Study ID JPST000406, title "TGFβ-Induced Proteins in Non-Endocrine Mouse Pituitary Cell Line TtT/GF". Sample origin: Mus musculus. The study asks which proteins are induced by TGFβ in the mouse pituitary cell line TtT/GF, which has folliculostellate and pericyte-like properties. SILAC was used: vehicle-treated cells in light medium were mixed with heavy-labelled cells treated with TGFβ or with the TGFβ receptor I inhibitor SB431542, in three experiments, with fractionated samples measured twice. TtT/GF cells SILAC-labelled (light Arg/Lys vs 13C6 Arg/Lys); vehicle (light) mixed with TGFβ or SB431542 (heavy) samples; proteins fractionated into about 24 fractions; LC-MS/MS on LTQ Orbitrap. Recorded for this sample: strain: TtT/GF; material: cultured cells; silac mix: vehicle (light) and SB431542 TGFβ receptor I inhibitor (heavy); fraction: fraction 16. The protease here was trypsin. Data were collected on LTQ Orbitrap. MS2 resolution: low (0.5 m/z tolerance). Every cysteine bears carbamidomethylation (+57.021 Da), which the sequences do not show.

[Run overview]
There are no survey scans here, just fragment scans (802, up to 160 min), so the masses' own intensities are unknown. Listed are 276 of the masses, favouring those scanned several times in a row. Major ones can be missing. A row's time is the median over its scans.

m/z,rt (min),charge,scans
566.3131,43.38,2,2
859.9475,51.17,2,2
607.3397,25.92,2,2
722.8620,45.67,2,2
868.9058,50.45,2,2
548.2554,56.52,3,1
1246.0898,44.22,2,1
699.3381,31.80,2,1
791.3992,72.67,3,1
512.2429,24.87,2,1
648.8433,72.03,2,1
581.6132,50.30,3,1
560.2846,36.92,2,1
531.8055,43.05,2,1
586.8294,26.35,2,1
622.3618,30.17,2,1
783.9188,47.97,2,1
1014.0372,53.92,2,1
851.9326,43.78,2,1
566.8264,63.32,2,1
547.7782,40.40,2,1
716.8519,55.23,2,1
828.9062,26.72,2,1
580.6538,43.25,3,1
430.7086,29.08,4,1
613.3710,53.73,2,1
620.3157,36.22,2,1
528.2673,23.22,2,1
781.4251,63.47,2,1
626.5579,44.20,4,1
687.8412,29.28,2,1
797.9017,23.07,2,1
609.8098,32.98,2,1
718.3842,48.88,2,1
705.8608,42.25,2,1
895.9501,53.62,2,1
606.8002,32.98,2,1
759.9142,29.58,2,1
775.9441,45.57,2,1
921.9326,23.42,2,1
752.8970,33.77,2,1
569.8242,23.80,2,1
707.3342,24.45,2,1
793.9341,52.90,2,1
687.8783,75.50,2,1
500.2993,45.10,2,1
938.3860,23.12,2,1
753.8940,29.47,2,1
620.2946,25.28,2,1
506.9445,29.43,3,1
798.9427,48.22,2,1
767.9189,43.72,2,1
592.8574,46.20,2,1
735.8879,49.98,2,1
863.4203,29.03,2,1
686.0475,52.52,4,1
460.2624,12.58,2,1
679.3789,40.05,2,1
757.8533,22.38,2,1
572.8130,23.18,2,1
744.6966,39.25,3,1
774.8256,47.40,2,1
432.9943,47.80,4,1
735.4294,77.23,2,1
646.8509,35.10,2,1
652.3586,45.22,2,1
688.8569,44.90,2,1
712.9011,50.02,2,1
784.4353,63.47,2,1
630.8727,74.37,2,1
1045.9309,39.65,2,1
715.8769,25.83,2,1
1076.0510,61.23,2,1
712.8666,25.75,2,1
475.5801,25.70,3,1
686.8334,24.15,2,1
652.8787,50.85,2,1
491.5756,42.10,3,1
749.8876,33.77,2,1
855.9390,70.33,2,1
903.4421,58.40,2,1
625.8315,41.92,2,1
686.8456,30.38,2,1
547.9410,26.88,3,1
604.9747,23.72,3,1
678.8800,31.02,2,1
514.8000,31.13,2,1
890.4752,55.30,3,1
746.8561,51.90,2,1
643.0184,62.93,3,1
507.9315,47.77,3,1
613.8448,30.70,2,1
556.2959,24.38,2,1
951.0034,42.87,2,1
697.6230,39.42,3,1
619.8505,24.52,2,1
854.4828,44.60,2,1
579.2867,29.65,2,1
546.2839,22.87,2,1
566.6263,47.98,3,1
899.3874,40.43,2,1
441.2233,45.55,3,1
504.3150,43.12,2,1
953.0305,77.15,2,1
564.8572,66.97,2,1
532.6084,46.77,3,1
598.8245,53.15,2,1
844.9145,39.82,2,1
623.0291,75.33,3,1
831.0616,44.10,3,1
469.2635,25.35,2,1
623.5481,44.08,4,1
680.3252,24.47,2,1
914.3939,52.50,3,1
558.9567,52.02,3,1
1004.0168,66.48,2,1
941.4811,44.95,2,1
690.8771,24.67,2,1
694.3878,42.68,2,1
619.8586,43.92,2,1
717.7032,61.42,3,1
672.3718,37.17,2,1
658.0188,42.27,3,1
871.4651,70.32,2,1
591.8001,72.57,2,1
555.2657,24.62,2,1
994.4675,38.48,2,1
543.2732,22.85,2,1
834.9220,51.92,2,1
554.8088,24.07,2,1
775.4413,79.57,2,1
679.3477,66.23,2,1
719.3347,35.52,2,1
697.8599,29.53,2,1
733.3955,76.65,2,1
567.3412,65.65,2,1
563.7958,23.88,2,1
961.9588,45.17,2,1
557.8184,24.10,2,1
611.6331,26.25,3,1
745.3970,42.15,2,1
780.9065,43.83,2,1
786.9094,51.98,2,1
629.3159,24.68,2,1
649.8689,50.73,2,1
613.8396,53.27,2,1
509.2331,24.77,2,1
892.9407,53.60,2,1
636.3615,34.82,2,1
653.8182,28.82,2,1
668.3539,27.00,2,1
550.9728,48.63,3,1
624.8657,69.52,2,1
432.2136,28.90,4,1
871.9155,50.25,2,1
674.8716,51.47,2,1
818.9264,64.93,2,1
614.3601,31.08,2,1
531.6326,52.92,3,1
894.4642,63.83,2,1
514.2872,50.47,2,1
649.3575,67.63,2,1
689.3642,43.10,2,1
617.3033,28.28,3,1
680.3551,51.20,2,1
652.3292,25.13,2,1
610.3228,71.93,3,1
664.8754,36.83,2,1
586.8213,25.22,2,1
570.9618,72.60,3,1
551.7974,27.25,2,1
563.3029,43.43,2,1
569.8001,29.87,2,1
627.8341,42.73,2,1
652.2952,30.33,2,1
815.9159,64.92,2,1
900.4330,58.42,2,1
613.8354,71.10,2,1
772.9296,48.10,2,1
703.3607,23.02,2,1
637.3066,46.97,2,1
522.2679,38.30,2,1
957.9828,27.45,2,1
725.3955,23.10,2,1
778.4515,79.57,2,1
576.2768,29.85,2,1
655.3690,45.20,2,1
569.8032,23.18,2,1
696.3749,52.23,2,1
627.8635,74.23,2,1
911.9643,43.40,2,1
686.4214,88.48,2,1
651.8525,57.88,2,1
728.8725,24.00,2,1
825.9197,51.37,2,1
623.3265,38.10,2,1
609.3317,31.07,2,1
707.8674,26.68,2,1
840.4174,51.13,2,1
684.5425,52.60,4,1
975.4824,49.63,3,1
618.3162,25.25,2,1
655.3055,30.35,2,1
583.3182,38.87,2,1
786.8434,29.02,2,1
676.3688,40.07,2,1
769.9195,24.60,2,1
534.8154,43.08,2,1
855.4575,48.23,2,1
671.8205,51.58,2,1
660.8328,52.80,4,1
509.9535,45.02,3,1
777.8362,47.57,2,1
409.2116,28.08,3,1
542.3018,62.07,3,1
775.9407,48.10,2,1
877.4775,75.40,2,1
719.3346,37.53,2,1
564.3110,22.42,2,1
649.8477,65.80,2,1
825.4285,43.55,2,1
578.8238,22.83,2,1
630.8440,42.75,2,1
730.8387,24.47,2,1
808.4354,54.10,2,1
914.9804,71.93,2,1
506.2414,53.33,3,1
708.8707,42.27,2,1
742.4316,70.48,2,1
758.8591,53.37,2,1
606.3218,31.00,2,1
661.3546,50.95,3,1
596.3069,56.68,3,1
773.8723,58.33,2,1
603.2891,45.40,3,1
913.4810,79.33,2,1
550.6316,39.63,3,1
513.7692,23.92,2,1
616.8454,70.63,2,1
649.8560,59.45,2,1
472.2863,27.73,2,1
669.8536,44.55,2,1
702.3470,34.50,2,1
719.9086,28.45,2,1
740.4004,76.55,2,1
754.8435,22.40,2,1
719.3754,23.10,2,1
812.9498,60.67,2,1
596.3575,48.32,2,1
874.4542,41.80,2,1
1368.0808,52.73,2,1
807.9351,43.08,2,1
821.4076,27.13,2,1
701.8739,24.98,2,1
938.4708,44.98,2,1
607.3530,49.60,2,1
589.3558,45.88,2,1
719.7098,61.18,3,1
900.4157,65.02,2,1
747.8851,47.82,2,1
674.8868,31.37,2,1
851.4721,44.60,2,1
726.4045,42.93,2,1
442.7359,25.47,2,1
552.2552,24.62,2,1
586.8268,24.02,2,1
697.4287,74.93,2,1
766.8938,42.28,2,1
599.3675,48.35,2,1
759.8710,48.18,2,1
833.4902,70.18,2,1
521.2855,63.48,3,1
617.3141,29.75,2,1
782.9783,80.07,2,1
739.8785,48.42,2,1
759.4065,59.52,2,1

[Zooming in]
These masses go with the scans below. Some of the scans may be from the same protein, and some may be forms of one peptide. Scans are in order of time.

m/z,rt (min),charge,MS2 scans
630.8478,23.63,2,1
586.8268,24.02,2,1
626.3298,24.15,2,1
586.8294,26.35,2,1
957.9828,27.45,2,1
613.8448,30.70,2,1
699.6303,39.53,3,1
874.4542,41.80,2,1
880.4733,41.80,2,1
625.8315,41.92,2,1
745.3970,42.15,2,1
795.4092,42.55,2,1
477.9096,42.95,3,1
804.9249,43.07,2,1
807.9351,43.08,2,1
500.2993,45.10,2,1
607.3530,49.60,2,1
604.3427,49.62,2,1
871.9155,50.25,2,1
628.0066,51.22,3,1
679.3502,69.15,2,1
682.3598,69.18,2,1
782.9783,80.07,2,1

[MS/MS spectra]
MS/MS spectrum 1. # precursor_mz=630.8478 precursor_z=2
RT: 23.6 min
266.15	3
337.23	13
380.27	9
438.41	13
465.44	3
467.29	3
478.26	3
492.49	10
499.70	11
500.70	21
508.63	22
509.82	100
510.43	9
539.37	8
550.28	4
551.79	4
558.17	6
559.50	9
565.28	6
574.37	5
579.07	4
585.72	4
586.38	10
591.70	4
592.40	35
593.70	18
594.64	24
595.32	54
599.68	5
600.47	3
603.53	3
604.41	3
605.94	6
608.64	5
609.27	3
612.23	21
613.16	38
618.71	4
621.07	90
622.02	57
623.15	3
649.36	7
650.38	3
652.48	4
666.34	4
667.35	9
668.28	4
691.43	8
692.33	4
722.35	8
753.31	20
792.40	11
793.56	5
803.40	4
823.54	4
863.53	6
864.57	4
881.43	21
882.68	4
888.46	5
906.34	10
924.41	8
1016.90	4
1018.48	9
Possible identities:
- IEHQTITTPSK[+6.0201] [high]
Peaks accounted for: y9(2+) at 509.82, y8 at 881.43, y7 at 753.31, y3 at 337.23, y4 at 438.41, b8-H2O at 906.34, y9 at 1018.48, b3 at 380.27, b8 at 924.41, y5 at 539.37, b6 at 722.35, y8-H2O at 863.53, y6 at 652.48, b7 at 823.54, b5 at 609.27

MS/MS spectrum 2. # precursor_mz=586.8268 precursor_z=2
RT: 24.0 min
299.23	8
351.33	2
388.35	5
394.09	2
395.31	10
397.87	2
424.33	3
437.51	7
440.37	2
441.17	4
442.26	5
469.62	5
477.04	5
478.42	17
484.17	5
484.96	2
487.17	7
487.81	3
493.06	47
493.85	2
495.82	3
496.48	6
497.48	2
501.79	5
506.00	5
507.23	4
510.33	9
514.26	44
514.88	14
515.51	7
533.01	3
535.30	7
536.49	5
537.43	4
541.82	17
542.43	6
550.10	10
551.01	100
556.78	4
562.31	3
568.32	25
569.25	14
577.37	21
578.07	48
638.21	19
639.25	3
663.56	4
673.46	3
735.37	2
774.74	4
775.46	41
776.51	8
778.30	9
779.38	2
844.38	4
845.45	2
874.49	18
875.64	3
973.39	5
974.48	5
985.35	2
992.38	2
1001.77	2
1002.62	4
Possible identities:
- AVQVHQDTLR[+6.0201] [high]
Peaks accounted for: prec-H2O(2+) at 578.07, y6 at 775.46, y5 at 638.21, y7 at 874.49, y3 at 395.31, y4 at 510.33, b7 at 778.30, y6 13C at 776.51, b3 at 299.23, b5 at 535.30, y8(2+) at 501.79, y8 at 1002.62, y7 13C at 875.64, y5 13C at 639.25, b7 13C at 779.38

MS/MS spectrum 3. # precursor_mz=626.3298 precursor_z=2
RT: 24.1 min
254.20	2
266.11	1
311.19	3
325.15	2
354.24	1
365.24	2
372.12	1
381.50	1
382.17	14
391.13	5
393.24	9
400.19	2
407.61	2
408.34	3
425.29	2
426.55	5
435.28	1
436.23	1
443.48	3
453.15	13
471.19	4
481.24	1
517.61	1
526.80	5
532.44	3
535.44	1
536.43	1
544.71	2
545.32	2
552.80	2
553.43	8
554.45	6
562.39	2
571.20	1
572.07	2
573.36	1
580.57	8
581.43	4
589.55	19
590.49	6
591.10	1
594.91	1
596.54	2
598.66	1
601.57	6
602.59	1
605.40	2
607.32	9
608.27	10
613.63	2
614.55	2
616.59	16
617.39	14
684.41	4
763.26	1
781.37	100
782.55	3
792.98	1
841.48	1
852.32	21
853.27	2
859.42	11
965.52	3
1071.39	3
Possible identities:
- AGASLAPGPHPDR[+6.0201] [high]
Peaks accounted for: y7 at 781.37, y8 at 852.32, b5-H2O at 382.17, b6-H2O at 453.15, b10 at 859.42, y3 at 393.24, b8-H2O at 607.32, y10(2+) at 526.80, y7(2+) at 391.13, b6 at 471.19, y6 at 684.41, b12 at 1071.39, y7 13C at 782.55, y9 at 965.52, b5 at 400.19, y11(2+) at 562.39, y8 13C at 853.27

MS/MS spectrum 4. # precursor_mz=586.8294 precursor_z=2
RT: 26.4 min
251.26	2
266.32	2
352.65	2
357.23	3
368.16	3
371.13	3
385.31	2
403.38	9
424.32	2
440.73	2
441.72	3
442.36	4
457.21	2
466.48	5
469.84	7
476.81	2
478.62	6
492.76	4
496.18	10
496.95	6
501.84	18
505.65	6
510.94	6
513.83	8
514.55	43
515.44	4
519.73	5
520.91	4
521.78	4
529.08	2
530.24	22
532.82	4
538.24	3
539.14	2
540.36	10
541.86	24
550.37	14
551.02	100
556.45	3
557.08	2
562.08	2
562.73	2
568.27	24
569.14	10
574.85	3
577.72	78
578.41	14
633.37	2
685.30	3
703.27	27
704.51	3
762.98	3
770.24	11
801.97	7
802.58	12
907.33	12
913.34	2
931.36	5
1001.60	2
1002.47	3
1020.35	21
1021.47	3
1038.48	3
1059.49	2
Possible identities:
- IGAEVYHHLK[+6.0201] [high]
Peaks accounted for: prec-H2O(2+) at 577.72, y5 at 703.27, y9(2+) at 530.24, b9 at 1020.35, y8(2+) or b9-H2O(2+) at 501.84, y6 at 802.58, b8 at 907.33, b7 at 770.24, y4 at 540.36, y3 at 403.38, y7 at 931.36, b4 at 371.13, b9 13C at 1021.47, b6 at 633.37, y7-H2O at 913.34, y9 at 1059.49

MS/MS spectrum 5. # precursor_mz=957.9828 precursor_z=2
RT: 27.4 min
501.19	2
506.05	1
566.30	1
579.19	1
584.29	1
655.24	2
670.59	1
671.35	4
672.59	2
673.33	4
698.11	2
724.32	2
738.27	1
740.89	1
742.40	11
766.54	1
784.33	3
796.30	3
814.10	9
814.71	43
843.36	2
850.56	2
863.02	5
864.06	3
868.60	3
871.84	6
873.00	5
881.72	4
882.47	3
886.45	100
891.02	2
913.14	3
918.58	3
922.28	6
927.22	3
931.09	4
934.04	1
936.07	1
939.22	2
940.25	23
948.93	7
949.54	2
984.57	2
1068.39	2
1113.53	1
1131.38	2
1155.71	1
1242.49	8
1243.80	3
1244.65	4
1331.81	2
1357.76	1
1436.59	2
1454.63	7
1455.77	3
Possible identities:
- ATGPK[+6.0201]PDSSHFISGSASEK[+6.0201] [high]
Peaks accounted for: b8-H2O at 742.40, y12 at 1242.49, y14 at 1454.63, prec-H2O(2+) at 948.93, y17(2+) at 871.84, b12 at 1244.65, y7 at 671.35, b7 at 673.33, y14 13C at 1455.77, y8 at 784.33, b13 at 1331.81, y14-H2O at 1436.59

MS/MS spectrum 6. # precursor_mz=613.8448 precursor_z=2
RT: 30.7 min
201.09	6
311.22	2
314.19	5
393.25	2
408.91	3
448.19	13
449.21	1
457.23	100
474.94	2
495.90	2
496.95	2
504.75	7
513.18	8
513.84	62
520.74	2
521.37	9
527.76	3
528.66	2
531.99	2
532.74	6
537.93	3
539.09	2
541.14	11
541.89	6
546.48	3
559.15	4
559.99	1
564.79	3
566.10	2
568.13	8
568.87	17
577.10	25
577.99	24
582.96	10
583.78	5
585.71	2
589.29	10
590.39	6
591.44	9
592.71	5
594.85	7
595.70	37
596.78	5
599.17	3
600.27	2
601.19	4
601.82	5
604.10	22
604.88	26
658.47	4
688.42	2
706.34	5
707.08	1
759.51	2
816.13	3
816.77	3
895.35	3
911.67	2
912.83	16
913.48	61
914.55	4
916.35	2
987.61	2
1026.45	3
Possible identities:
- AELPGTHPLASK[+6.0201] [high]
Peaks accounted for: y9(2+) at 457.23, y10(2+) at 513.84, y9 at 913.48, prec-H2O(2+) at 604.88, y9-H2O(2+) at 448.19, y5 at 521.37, b2 at 201.09, b7 at 706.34, b3 at 314.19, y6 at 658.47, y9 13C at 914.55, y8(2+) at 408.91, b9 at 916.35, b10 at 987.61, y3 at 311.22, b4-H2O at 393.25

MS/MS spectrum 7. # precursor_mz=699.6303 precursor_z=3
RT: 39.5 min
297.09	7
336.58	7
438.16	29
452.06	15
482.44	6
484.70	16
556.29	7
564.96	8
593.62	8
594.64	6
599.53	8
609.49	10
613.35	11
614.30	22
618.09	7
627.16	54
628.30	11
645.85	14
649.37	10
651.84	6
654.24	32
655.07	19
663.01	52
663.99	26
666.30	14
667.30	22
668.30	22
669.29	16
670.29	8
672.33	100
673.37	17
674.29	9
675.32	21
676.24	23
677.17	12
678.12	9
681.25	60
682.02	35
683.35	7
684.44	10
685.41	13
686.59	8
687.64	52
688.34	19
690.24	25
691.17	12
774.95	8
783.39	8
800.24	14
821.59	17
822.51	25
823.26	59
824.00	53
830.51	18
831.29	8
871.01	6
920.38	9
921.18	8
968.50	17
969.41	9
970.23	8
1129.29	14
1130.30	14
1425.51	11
Possible identities:
- AWGHPCEMCPAQPHPCR[+6.0201] [high]
Peaks accounted for: y5 at 672.33, a6 at 681.25, y13(2+) at 823.26, y5-H2O at 654.24, y3 at 438.16, y16(3+) at 676.24, b14(2+) at 830.51, y5 13C at 673.37, b14-H2O(2+) at 821.59, y8 at 968.50, y8(2+) at 484.70, b4 at 452.06, b9 at 1129.29, y6 at 800.24, b12 at 1425.51, b11(2+) at 649.37, y15(2+) at 920.38, y12(2+) at 774.95, y6-NH3 at 783.39, y9(2+) at 564.96, y5(2+) at 336.58, b3-H2O at 297.09

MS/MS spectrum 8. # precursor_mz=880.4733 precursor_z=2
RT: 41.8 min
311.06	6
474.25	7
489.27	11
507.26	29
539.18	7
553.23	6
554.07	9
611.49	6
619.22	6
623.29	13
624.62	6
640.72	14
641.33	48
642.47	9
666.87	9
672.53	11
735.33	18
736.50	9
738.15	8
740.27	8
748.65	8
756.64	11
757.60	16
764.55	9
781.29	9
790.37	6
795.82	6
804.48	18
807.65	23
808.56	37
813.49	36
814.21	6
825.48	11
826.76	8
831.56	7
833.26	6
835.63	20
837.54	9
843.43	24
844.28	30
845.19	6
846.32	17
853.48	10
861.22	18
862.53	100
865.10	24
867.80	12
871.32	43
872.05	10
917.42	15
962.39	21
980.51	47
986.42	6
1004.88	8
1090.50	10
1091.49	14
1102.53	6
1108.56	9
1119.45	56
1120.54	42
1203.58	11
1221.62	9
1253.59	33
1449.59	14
Possible identities:
- VFYELQHSDK[+6.0201]PVGTK[+6.0201] [high]
Peaks accounted for: b9 at 1119.45, y6 at 641.33, y9 at 980.51, prec-H2O(2+) at 871.32, b9 13C at 1120.54, b10 at 1253.59, y5 at 507.26, y8 at 843.43, y9-H2O at 962.39, b14(2+) at 804.48, y13(2+) at 757.60, b7 at 917.42, b12 at 1449.59, y10-NH3 or a9 at 1091.49, y6-H2O at 623.29, y11-H2O at 1203.58, y5-H2O at 489.27, y8-H2O at 825.48, y10-H2O at 1090.50, y6 13C at 642.47, y11 at 1221.62, y10 at 1108.56, y12-H2O(2+) or b11-H2O(2+) at 666.87, b4 at 539.18, y3 at 311.06, b8-H2O at 986.42, b9-NH3 at 1102.53, y11(2+) at 611.49

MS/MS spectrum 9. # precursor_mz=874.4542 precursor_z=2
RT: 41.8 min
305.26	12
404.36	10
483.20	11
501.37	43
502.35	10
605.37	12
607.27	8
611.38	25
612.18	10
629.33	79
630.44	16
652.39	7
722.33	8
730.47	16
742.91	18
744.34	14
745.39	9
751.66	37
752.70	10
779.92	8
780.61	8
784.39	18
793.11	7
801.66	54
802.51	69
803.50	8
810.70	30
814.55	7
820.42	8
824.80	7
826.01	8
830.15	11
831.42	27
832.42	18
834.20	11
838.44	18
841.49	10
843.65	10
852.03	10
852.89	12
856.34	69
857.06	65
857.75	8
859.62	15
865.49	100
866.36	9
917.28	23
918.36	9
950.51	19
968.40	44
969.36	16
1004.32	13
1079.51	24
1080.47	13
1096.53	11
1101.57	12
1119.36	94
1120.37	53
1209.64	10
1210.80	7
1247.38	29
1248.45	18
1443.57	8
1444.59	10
Against scan 8, the neutral mass is about 12.04 Da lighter. The peaks in common include that scan's b7 and b9. Moved by the same mass: that scan's y6 to 629.33, y8 to 831.42, y9 to 968.40, y10 to 1096.53, y11 to 1209.64.
Possible identities:
- VFYELQHSDKPVGTK [high]
Peaks accounted for: prec-H2O(2+) at 865.49, b9 at 1119.36, y6 at 629.33, b14(2+) at 801.66, b9 13C at 1120.37, y9 at 968.40, y5 at 501.37, y13(2+) at 751.66, b10 at 1247.38, y8 at 831.42, y6-H2O at 611.38, y10-NH3 at 1079.51, b7 at 917.28, b10 13C at 1248.45, y8 13C at 832.42, y6 13C at 630.44, y9 13C at 969.36, y7 at 744.34, b8 at 1004.32, y10-NH3 13C at 1080.47, y3 at 305.26, y11(2+) at 605.37, y5-H2O at 483.20, y10 at 1096.53, y11 at 1209.64, y5 13C at 502.35, y6-H2O 13C at 612.18, y4 at 404.36, b7 13C at 918.36, b12 at 1443.57, b12(2+) at 722.33, b5 at 652.39, y14(2+) at 824.80, y11 13C at 1210.80, y8-NH3 at 814.55

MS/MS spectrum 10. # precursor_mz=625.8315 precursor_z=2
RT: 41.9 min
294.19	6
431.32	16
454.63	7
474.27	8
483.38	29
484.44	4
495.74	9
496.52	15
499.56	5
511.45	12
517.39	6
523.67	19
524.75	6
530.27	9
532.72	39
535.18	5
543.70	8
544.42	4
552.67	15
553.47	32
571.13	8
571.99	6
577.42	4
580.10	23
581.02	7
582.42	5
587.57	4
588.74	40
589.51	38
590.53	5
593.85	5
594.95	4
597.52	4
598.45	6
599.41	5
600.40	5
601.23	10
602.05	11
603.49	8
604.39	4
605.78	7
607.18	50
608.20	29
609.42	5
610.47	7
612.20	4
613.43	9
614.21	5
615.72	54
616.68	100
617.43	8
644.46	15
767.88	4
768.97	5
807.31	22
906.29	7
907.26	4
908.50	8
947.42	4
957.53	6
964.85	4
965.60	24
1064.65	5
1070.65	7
Possible identities:
- GEVGTYNVHLR[+6.0201] [high]
Peaks accounted for: prec-H2O(2+) at 616.68, b6 at 607.18, y9(2+) at 532.72, y8(2+) at 483.38, y8 at 965.60, y6 at 807.31, y3 at 431.32, y5 at 644.46, y4 at 530.27, y7 at 908.50, b10 at 1070.65, y2 at 294.19, b9 at 957.53, y9 at 1064.65, y8-H2O at 947.42

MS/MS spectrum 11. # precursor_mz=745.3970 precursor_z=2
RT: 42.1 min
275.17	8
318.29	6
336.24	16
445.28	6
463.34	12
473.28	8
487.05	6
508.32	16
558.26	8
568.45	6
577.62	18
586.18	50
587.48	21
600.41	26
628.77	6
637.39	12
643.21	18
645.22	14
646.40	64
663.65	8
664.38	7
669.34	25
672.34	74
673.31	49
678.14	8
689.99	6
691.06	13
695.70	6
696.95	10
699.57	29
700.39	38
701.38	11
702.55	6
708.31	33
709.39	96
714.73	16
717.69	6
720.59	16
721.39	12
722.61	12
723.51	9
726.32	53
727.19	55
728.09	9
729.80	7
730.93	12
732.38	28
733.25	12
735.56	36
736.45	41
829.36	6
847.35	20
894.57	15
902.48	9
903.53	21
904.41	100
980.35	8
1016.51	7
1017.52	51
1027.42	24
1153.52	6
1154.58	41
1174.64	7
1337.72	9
Possible identities:
- VVHHLGPATDFYK[+6.0201] [high]
Peaks accounted for: y8 at 904.41, y11(2+) at 646.40, y9 at 1017.52, b5 at 586.18, prec-H2O(2+) at 736.45, y10 at 1154.58, y6-H2O at 732.38, b12(2+) at 669.34, b10 at 1027.42, y7 at 847.35, b6 at 643.21, b3 at 336.24, y11-H2O(2+) at 637.39, y3 at 463.34, b12 at 1337.72, b4 at 473.28, a5 at 558.26, b11 at 1174.64, y12(2+) at 695.70, y7-H2O at 829.36, b3-H2O at 318.29

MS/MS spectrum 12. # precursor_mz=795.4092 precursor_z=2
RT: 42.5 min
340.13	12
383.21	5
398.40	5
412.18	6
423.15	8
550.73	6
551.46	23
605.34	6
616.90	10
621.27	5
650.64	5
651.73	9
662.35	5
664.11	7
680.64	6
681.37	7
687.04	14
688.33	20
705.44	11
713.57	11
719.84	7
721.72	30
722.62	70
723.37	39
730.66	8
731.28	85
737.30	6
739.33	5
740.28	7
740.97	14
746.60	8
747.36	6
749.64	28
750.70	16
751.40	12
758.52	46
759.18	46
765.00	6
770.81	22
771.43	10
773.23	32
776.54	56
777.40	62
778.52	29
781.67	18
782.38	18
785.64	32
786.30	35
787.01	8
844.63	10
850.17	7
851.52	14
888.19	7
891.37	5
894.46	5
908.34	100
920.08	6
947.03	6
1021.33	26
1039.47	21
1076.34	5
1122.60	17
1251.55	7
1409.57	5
Possible identities:
- GAPIETLGYHNAANR[+6.0201] [high]
Peaks accounted for: y8 at 908.34, y13(2+) at 731.28, prec-H2O(2+) at 786.30, y9 or b10-H2O at 1021.33, y5 at 551.46, b10 at 1039.47, y6 at 688.33, y10 at 1122.60, y7 at 851.52, b14(2+) at 705.44, y11 at 1251.55, b14 at 1409.57, b8 at 739.33, y8-NH3 at 891.37

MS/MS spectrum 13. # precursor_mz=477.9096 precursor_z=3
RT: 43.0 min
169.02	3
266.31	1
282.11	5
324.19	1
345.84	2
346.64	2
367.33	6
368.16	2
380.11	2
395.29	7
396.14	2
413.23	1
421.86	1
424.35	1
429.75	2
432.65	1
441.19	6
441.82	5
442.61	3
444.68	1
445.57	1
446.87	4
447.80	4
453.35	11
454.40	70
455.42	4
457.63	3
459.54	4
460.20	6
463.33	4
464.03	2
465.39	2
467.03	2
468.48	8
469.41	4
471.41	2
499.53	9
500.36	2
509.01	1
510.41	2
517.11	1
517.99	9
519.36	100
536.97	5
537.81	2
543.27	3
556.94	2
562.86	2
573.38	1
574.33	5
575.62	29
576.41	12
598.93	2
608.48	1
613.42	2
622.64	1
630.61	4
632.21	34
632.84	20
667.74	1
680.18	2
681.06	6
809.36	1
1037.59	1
Possible identities:
- APLIPMEHCTTR[+6.0201] [high]
Peaks accounted for: y8(2+) at 519.36, y11(3+) at 454.40, y10(2+) at 632.21, y9(2+) or b10(2+) at 575.62, b4 at 395.29, y11(2+) at 681.06, y4 at 543.27, b2 at 169.02, y5 at 680.18, b4 13C at 396.14

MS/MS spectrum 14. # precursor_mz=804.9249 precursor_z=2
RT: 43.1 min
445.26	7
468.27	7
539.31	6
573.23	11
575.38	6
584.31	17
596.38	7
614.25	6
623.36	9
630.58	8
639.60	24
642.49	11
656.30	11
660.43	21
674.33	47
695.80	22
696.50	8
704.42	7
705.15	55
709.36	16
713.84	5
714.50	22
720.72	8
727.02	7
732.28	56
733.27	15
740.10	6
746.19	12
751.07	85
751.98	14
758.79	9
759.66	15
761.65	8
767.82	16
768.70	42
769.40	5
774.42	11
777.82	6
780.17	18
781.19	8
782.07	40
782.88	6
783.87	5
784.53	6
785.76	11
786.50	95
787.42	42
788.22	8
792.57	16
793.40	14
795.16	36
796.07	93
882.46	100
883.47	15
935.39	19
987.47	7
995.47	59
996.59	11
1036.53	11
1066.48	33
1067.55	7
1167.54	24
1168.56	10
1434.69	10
Possible identities:
- AELQTALAHTQQAAR [high]
Peaks accounted for: y8 at 882.46, prec-H2O(2+) at 796.07, y9 at 995.47, y13(2+) at 705.15, y6 at 674.33, y10 at 1066.48, y11 at 1167.54, y13-H2O(2+) at 695.80, b9 at 935.39, y11(2+) at 584.31, b7-H2O at 709.36, y8 13C at 883.47, y5 at 573.23, y9 13C at 996.59, b10 at 1036.53, y6-H2O at 656.30, b14 at 1434.69, y11 13C at 1168.56, y4 at 445.26, y10 13C at 1067.55, b9(2+) at 468.27, b6-H2O at 596.38, y11-H2O(2+) at 575.38, b6 at 614.25, y14(2+) at 769.40

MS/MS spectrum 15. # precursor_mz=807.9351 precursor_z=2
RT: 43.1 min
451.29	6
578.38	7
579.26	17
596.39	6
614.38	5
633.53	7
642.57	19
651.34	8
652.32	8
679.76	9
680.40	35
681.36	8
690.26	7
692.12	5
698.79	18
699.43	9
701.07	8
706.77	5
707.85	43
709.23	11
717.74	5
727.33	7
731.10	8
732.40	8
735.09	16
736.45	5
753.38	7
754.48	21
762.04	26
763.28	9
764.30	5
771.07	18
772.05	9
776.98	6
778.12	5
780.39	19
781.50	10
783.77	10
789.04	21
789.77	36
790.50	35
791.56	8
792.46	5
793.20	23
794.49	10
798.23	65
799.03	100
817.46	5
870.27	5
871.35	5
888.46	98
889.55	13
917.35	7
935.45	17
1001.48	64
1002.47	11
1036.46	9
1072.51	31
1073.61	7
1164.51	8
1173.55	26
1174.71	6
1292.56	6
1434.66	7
Against scan 14, this peptide measures about 6.02 Da heavier. Recurring here: scan 14's b6, b9, b10 and b14. Shifted by that mass: that scan's y4 to 451.29, y5 to 579.26, y6 to 680.40, y8 to 888.46, y9 to 1001.48.
Possible identities:
- AELQTALAHTQQAAR[+6.0201] [high]
Peaks accounted for: prec-H2O(2+) at 799.03, y8 at 888.46, y9 at 1001.48, y13(2+) at 707.85, y6 at 680.40, y10 at 1072.51, y11 at 1173.55, b8-H2O at 780.39, y13-H2O(2+) at 698.79, b9 at 935.45, y5 at 579.26, y8 13C at 889.55, y9 13C at 1002.47, b7-H2O at 709.23, b8-H2O 13C at 781.50, b10 at 1036.46, y6 13C at 681.36, y12(2+) at 651.34, b11 at 1164.51, y10 13C at 1073.61, b14 at 1434.66, b7 at 727.33, b9-H2O at 917.35, y11 13C at 1174.71, b12 at 1292.56, y4 at 451.29, y7 at 817.46, b6 at 614.38

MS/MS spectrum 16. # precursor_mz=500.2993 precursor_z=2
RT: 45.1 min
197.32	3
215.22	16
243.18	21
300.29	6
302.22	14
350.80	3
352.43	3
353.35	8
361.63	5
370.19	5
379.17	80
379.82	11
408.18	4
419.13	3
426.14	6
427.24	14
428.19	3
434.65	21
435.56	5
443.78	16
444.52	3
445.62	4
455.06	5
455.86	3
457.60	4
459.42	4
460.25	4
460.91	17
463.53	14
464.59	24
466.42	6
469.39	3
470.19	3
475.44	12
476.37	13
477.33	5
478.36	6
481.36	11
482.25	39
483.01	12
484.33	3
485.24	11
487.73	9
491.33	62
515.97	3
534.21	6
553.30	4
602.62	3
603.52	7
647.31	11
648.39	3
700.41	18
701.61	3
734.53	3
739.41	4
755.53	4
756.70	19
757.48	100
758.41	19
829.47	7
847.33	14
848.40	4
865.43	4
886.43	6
Possible identities:
- LEGPHLSLK[+6.0201] [high]
Peaks accounted for: y7 at 757.48, y7(2+) or b4-H2O at 379.17, prec-H2O(2+) at 491.33, b2 at 243.18, y7 13C at 758.41, y6 at 700.41, a2 at 215.22, y8(2+) at 443.78, y5(2+) at 302.22, b8 at 847.33, b6 at 647.31, y3 at 353.35, b8-H2O at 829.47, b5 at 534.21, y8 at 886.43, y4 at 466.42, b8 13C at 848.40, y7-H2O at 739.41, b6 13C at 648.39

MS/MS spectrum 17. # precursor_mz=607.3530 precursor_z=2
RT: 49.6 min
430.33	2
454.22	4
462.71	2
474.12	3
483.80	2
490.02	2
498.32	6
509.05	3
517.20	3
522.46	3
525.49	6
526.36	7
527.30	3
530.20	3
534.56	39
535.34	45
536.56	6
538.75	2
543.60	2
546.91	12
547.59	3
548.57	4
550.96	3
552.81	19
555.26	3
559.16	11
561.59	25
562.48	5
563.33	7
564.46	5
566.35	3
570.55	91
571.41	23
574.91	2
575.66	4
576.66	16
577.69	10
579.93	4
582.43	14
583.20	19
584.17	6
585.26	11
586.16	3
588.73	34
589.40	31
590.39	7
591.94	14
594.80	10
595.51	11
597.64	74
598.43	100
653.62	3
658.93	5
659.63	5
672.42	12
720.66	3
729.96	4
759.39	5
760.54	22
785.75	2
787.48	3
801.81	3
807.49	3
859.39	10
Possible identities:
- GSPLVTHDLLR[+6.0201] [fairly high]
Peaks accounted for: prec-H2O(2+) at 598.43, y9(2+) at 535.34, y6 at 760.54, y7 at 859.39, b5 at 454.22, y4 at 522.46, b6 at 555.26, b8 at 807.49

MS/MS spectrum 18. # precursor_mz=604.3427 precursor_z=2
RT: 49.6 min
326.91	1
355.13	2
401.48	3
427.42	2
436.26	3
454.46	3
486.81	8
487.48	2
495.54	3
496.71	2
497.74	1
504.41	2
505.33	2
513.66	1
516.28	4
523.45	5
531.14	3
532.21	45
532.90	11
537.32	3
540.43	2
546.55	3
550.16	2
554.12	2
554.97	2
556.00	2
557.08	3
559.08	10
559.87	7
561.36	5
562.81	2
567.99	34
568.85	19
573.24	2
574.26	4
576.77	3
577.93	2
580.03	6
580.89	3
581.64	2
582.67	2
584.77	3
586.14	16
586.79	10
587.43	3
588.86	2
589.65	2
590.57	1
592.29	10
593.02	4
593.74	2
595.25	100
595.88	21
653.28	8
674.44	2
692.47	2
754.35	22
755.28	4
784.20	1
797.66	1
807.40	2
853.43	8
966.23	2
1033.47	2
Relative to scan 17, the neutral mass is about 6.02 Da lighter. The peaks in common include that scan's b8. Moved by the same mass, divided by the ion's charge: that scan's y4 to 516.28, y6 to 754.35, y7 to 853.43, y9(2+) to 532.21.
Possible identities:
- GSPLVTHDLLR [high]
Peaks accounted for: prec-H2O(2+) at 595.25, y9(2+) at 532.21, y6 at 754.35, y5 at 653.28, y7 at 853.43, y6 13C at 755.28, y4 at 516.28, b5-H2O at 436.26, b6-H2O at 537.32, b4 at 355.13, b10 at 1033.47, b8 at 807.40

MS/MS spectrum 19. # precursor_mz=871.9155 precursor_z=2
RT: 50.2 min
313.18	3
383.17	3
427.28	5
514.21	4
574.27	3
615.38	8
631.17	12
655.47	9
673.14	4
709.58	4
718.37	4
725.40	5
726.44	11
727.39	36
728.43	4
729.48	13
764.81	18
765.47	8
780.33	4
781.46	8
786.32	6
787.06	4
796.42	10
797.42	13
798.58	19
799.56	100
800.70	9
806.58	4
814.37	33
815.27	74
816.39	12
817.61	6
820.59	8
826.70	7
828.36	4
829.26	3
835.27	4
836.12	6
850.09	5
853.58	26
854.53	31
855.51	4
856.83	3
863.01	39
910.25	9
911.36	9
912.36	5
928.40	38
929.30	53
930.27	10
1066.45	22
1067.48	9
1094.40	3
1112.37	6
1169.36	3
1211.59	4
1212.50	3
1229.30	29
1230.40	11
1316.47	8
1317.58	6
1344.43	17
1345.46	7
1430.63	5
Possible identities:
- LTALDYHNPSGFNCK[+6.0201] [high]
Peaks accounted for: y7 at 815.27, y8 at 929.30, prec-H2O(2+) at 863.01, b8 at 928.40, b7 at 814.37, y10 at 1229.30, y9 at 1066.45, y13(2+) at 764.81, y11 at 1344.43, y12(2+) at 729.48, y7 13C at 816.39, y5 at 631.17, y10 13C at 1230.40, y8 13C at 930.27, y9 13C at 1067.48, b8-NH3 at 911.36, b8-H2O at 910.25, y10(2+) at 615.38, b12 at 1316.47, y11 13C at 1345.46, b10 at 1112.37, a7 at 786.32, b12 13C at 1317.58, y3 at 427.28, b13 at 1430.63, y6 at 718.37, b5 at 514.21, b10-H2O at 1094.40, y2 at 313.18, y4 at 574.27, b11 at 1169.36

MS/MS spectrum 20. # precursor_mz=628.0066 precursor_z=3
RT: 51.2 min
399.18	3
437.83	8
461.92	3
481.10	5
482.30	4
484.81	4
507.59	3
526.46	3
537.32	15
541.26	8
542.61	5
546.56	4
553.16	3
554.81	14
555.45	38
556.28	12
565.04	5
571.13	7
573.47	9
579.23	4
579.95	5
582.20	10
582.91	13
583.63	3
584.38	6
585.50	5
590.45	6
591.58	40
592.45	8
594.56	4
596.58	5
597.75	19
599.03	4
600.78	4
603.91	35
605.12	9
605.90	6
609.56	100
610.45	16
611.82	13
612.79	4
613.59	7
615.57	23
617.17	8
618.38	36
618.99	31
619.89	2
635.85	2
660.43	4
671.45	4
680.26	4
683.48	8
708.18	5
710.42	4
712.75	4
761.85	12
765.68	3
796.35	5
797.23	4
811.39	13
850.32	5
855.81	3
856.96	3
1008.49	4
Possible identities:
- LFVYHPNHPPASEVLR[+6.0201] [very low]
Peaks accounted for: y5 at 609.56, y5 13C at 610.45, y14(2+) at 811.39, y11(2+) at 611.82, y13(2+) at 761.85, y8(2+) at 437.83, b8 at 1008.49, b5 at 660.43

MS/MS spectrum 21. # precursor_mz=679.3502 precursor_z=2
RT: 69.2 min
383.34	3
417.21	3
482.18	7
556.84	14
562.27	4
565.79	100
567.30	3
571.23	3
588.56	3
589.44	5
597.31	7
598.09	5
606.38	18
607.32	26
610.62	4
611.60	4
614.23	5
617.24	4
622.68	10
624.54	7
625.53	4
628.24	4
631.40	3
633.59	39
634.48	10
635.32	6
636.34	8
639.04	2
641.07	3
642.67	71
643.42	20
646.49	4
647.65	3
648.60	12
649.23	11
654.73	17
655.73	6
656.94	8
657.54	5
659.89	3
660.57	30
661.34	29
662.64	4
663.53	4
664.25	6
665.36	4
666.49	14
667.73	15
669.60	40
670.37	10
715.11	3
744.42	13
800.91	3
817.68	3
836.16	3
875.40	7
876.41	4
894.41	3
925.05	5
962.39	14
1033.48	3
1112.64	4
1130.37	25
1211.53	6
Possible identities:
- INPASMFDVHVK [high]
Peaks accounted for: y10(2+) at 565.79, y10 at 1130.37, b11(2+) at 606.38, y8 at 962.39, b10(2+) or y10-H2O(2+) at 556.84, y6 at 744.42, y11(2+) at 622.68, y4 at 482.18, y7 at 875.40, b11 at 1211.53, b6 at 614.23, y3 at 383.34, y9 at 1033.48

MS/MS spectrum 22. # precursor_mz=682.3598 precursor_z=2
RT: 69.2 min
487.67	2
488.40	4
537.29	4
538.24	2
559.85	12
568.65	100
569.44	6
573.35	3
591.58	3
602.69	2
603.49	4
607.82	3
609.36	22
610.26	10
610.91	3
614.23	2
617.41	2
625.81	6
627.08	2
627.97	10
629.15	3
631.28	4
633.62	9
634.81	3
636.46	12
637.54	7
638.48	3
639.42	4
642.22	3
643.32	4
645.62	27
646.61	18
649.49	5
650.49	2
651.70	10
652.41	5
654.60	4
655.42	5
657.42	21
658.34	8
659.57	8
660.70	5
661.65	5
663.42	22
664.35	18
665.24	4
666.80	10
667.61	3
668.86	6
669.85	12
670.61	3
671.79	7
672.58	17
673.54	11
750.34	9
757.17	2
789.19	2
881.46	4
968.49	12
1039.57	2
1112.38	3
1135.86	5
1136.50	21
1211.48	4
Compared with scan 21, this peptide measures about 6.02 Da heavier. Recurring here: that scan's b6 and b11. Moved by the same mass: that scan's y4 to 488.40, y6 to 750.34, y7 to 881.46, y8 to 968.49, y9 to 1039.57.
Possible identities:
- INPASMFDVHVK[+6.0201] [high]
Peaks accounted for: y10(2+) at 568.65, y10 at 1136.50, y10-H2O(2+) at 559.85, y8 at 968.49, y6 at 750.34, y7 at 881.46, b11 at 1211.48, y4 at 488.40, b10 at 1112.38, b6 at 614.23, y9 at 1039.57

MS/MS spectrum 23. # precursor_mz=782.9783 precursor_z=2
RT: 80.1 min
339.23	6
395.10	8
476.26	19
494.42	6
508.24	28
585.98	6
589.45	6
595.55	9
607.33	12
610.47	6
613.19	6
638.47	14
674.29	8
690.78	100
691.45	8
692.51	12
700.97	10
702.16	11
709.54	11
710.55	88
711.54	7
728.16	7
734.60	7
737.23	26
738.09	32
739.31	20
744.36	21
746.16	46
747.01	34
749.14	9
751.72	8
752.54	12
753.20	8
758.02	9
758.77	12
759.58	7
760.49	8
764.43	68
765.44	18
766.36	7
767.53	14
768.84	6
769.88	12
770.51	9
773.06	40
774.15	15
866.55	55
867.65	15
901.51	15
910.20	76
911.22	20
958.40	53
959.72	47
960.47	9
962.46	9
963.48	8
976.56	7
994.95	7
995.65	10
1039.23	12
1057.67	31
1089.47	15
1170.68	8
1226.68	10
Possible identities:
- ALPLIVGAQLIHADK[+6.0201] [high]
Peaks accounted for: y13(2+) at 690.78, y9 at 958.40, y10 at 1057.67, b5 at 508.24, y4 at 476.26, y8 at 901.51, b11 at 1089.47, b6 at 607.33, y6 at 702.16, b12 at 1226.68, b4 at 395.10, y11 at 1170.68, b10 at 976.56, y11(2+) at 585.98, y3 at 339.23

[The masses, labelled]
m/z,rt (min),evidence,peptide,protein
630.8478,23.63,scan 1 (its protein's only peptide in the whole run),IEHQTITTPSK[+6.0201],Rfc3 (rests on one peptide)
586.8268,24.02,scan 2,AVQVHQDTLR[+6.0201],Ago2 (or a close relative)
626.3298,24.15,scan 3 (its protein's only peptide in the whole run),AGASLAPGPHPDR[+6.0201],Map7d1 (rests on one peptide)
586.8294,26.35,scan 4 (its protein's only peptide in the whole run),IGAEVYHHLK[+6.0201],Eno3 (rests on one peptide)
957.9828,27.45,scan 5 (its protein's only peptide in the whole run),ATGPK[+6.0201]PDSSHFISGSASEK[+6.0201],Lmo7 (rests on one peptide)
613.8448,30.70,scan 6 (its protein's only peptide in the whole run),AELPGTHPLASK[+6.0201],Umps (rests on one peptide)
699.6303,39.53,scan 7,AWGHPCEMCPAQPHPCR[+6.0201],Fbn1
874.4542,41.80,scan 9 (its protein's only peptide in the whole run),VFYELQHSDKPVGTK,Usp7 (rests on one peptide)
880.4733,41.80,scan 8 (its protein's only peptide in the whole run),VFYELQHSDK[+6.0201]PVGTK[+6.0201],Usp7 (rests on one peptide)
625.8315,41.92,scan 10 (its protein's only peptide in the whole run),GEVGTYNVHLR[+6.0201],Itgb4 (rests on one peptide)
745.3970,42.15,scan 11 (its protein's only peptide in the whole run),VVHHLGPATDFYK[+6.0201],Sec24b (rests on one peptide)
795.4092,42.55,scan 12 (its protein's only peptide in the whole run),GAPIETLGYHNAANR[+6.0201],Rprd2 (rests on one peptide)
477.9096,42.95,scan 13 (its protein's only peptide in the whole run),APLIPMEHCTTR[+6.0201],Sparc (rests on one peptide)
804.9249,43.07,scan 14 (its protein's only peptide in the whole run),AELQTALAHTQQAAR,Golga2 (rests on one peptide)
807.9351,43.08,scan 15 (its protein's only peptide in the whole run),AELQTALAHTQQAAR[+6.0201],Golga2 (rests on one peptide)
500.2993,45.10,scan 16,LEGPHLSLK[+6.0201],Ahnak
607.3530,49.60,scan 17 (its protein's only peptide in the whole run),GSPLVTHDLLR[+6.0201],Hectd1 (rests on one peptide)
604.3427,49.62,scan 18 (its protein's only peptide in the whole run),GSPLVTHDLLR,Hectd1 (rests on one peptide)
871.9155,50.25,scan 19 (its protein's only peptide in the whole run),LTALDYHNPSGFNCK[+6.0201],RTRAF (rests on one peptide)
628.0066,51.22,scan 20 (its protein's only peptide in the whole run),LFVYHPNHPPASEVLR[+6.0201] (only a guess),"Pon2, if the peptide is right (rests on one peptide)"
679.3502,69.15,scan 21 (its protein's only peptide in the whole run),INPASMFDVHVK,Pygb (rests on one peptide)
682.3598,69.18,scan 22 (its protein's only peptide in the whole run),INPASMFDVHVK[+6.0201],Pygb (rests on one peptide)
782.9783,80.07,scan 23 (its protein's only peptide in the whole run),ALPLIVGAQLIHADK[+6.0201],Hp1bp3 (rests on one peptide)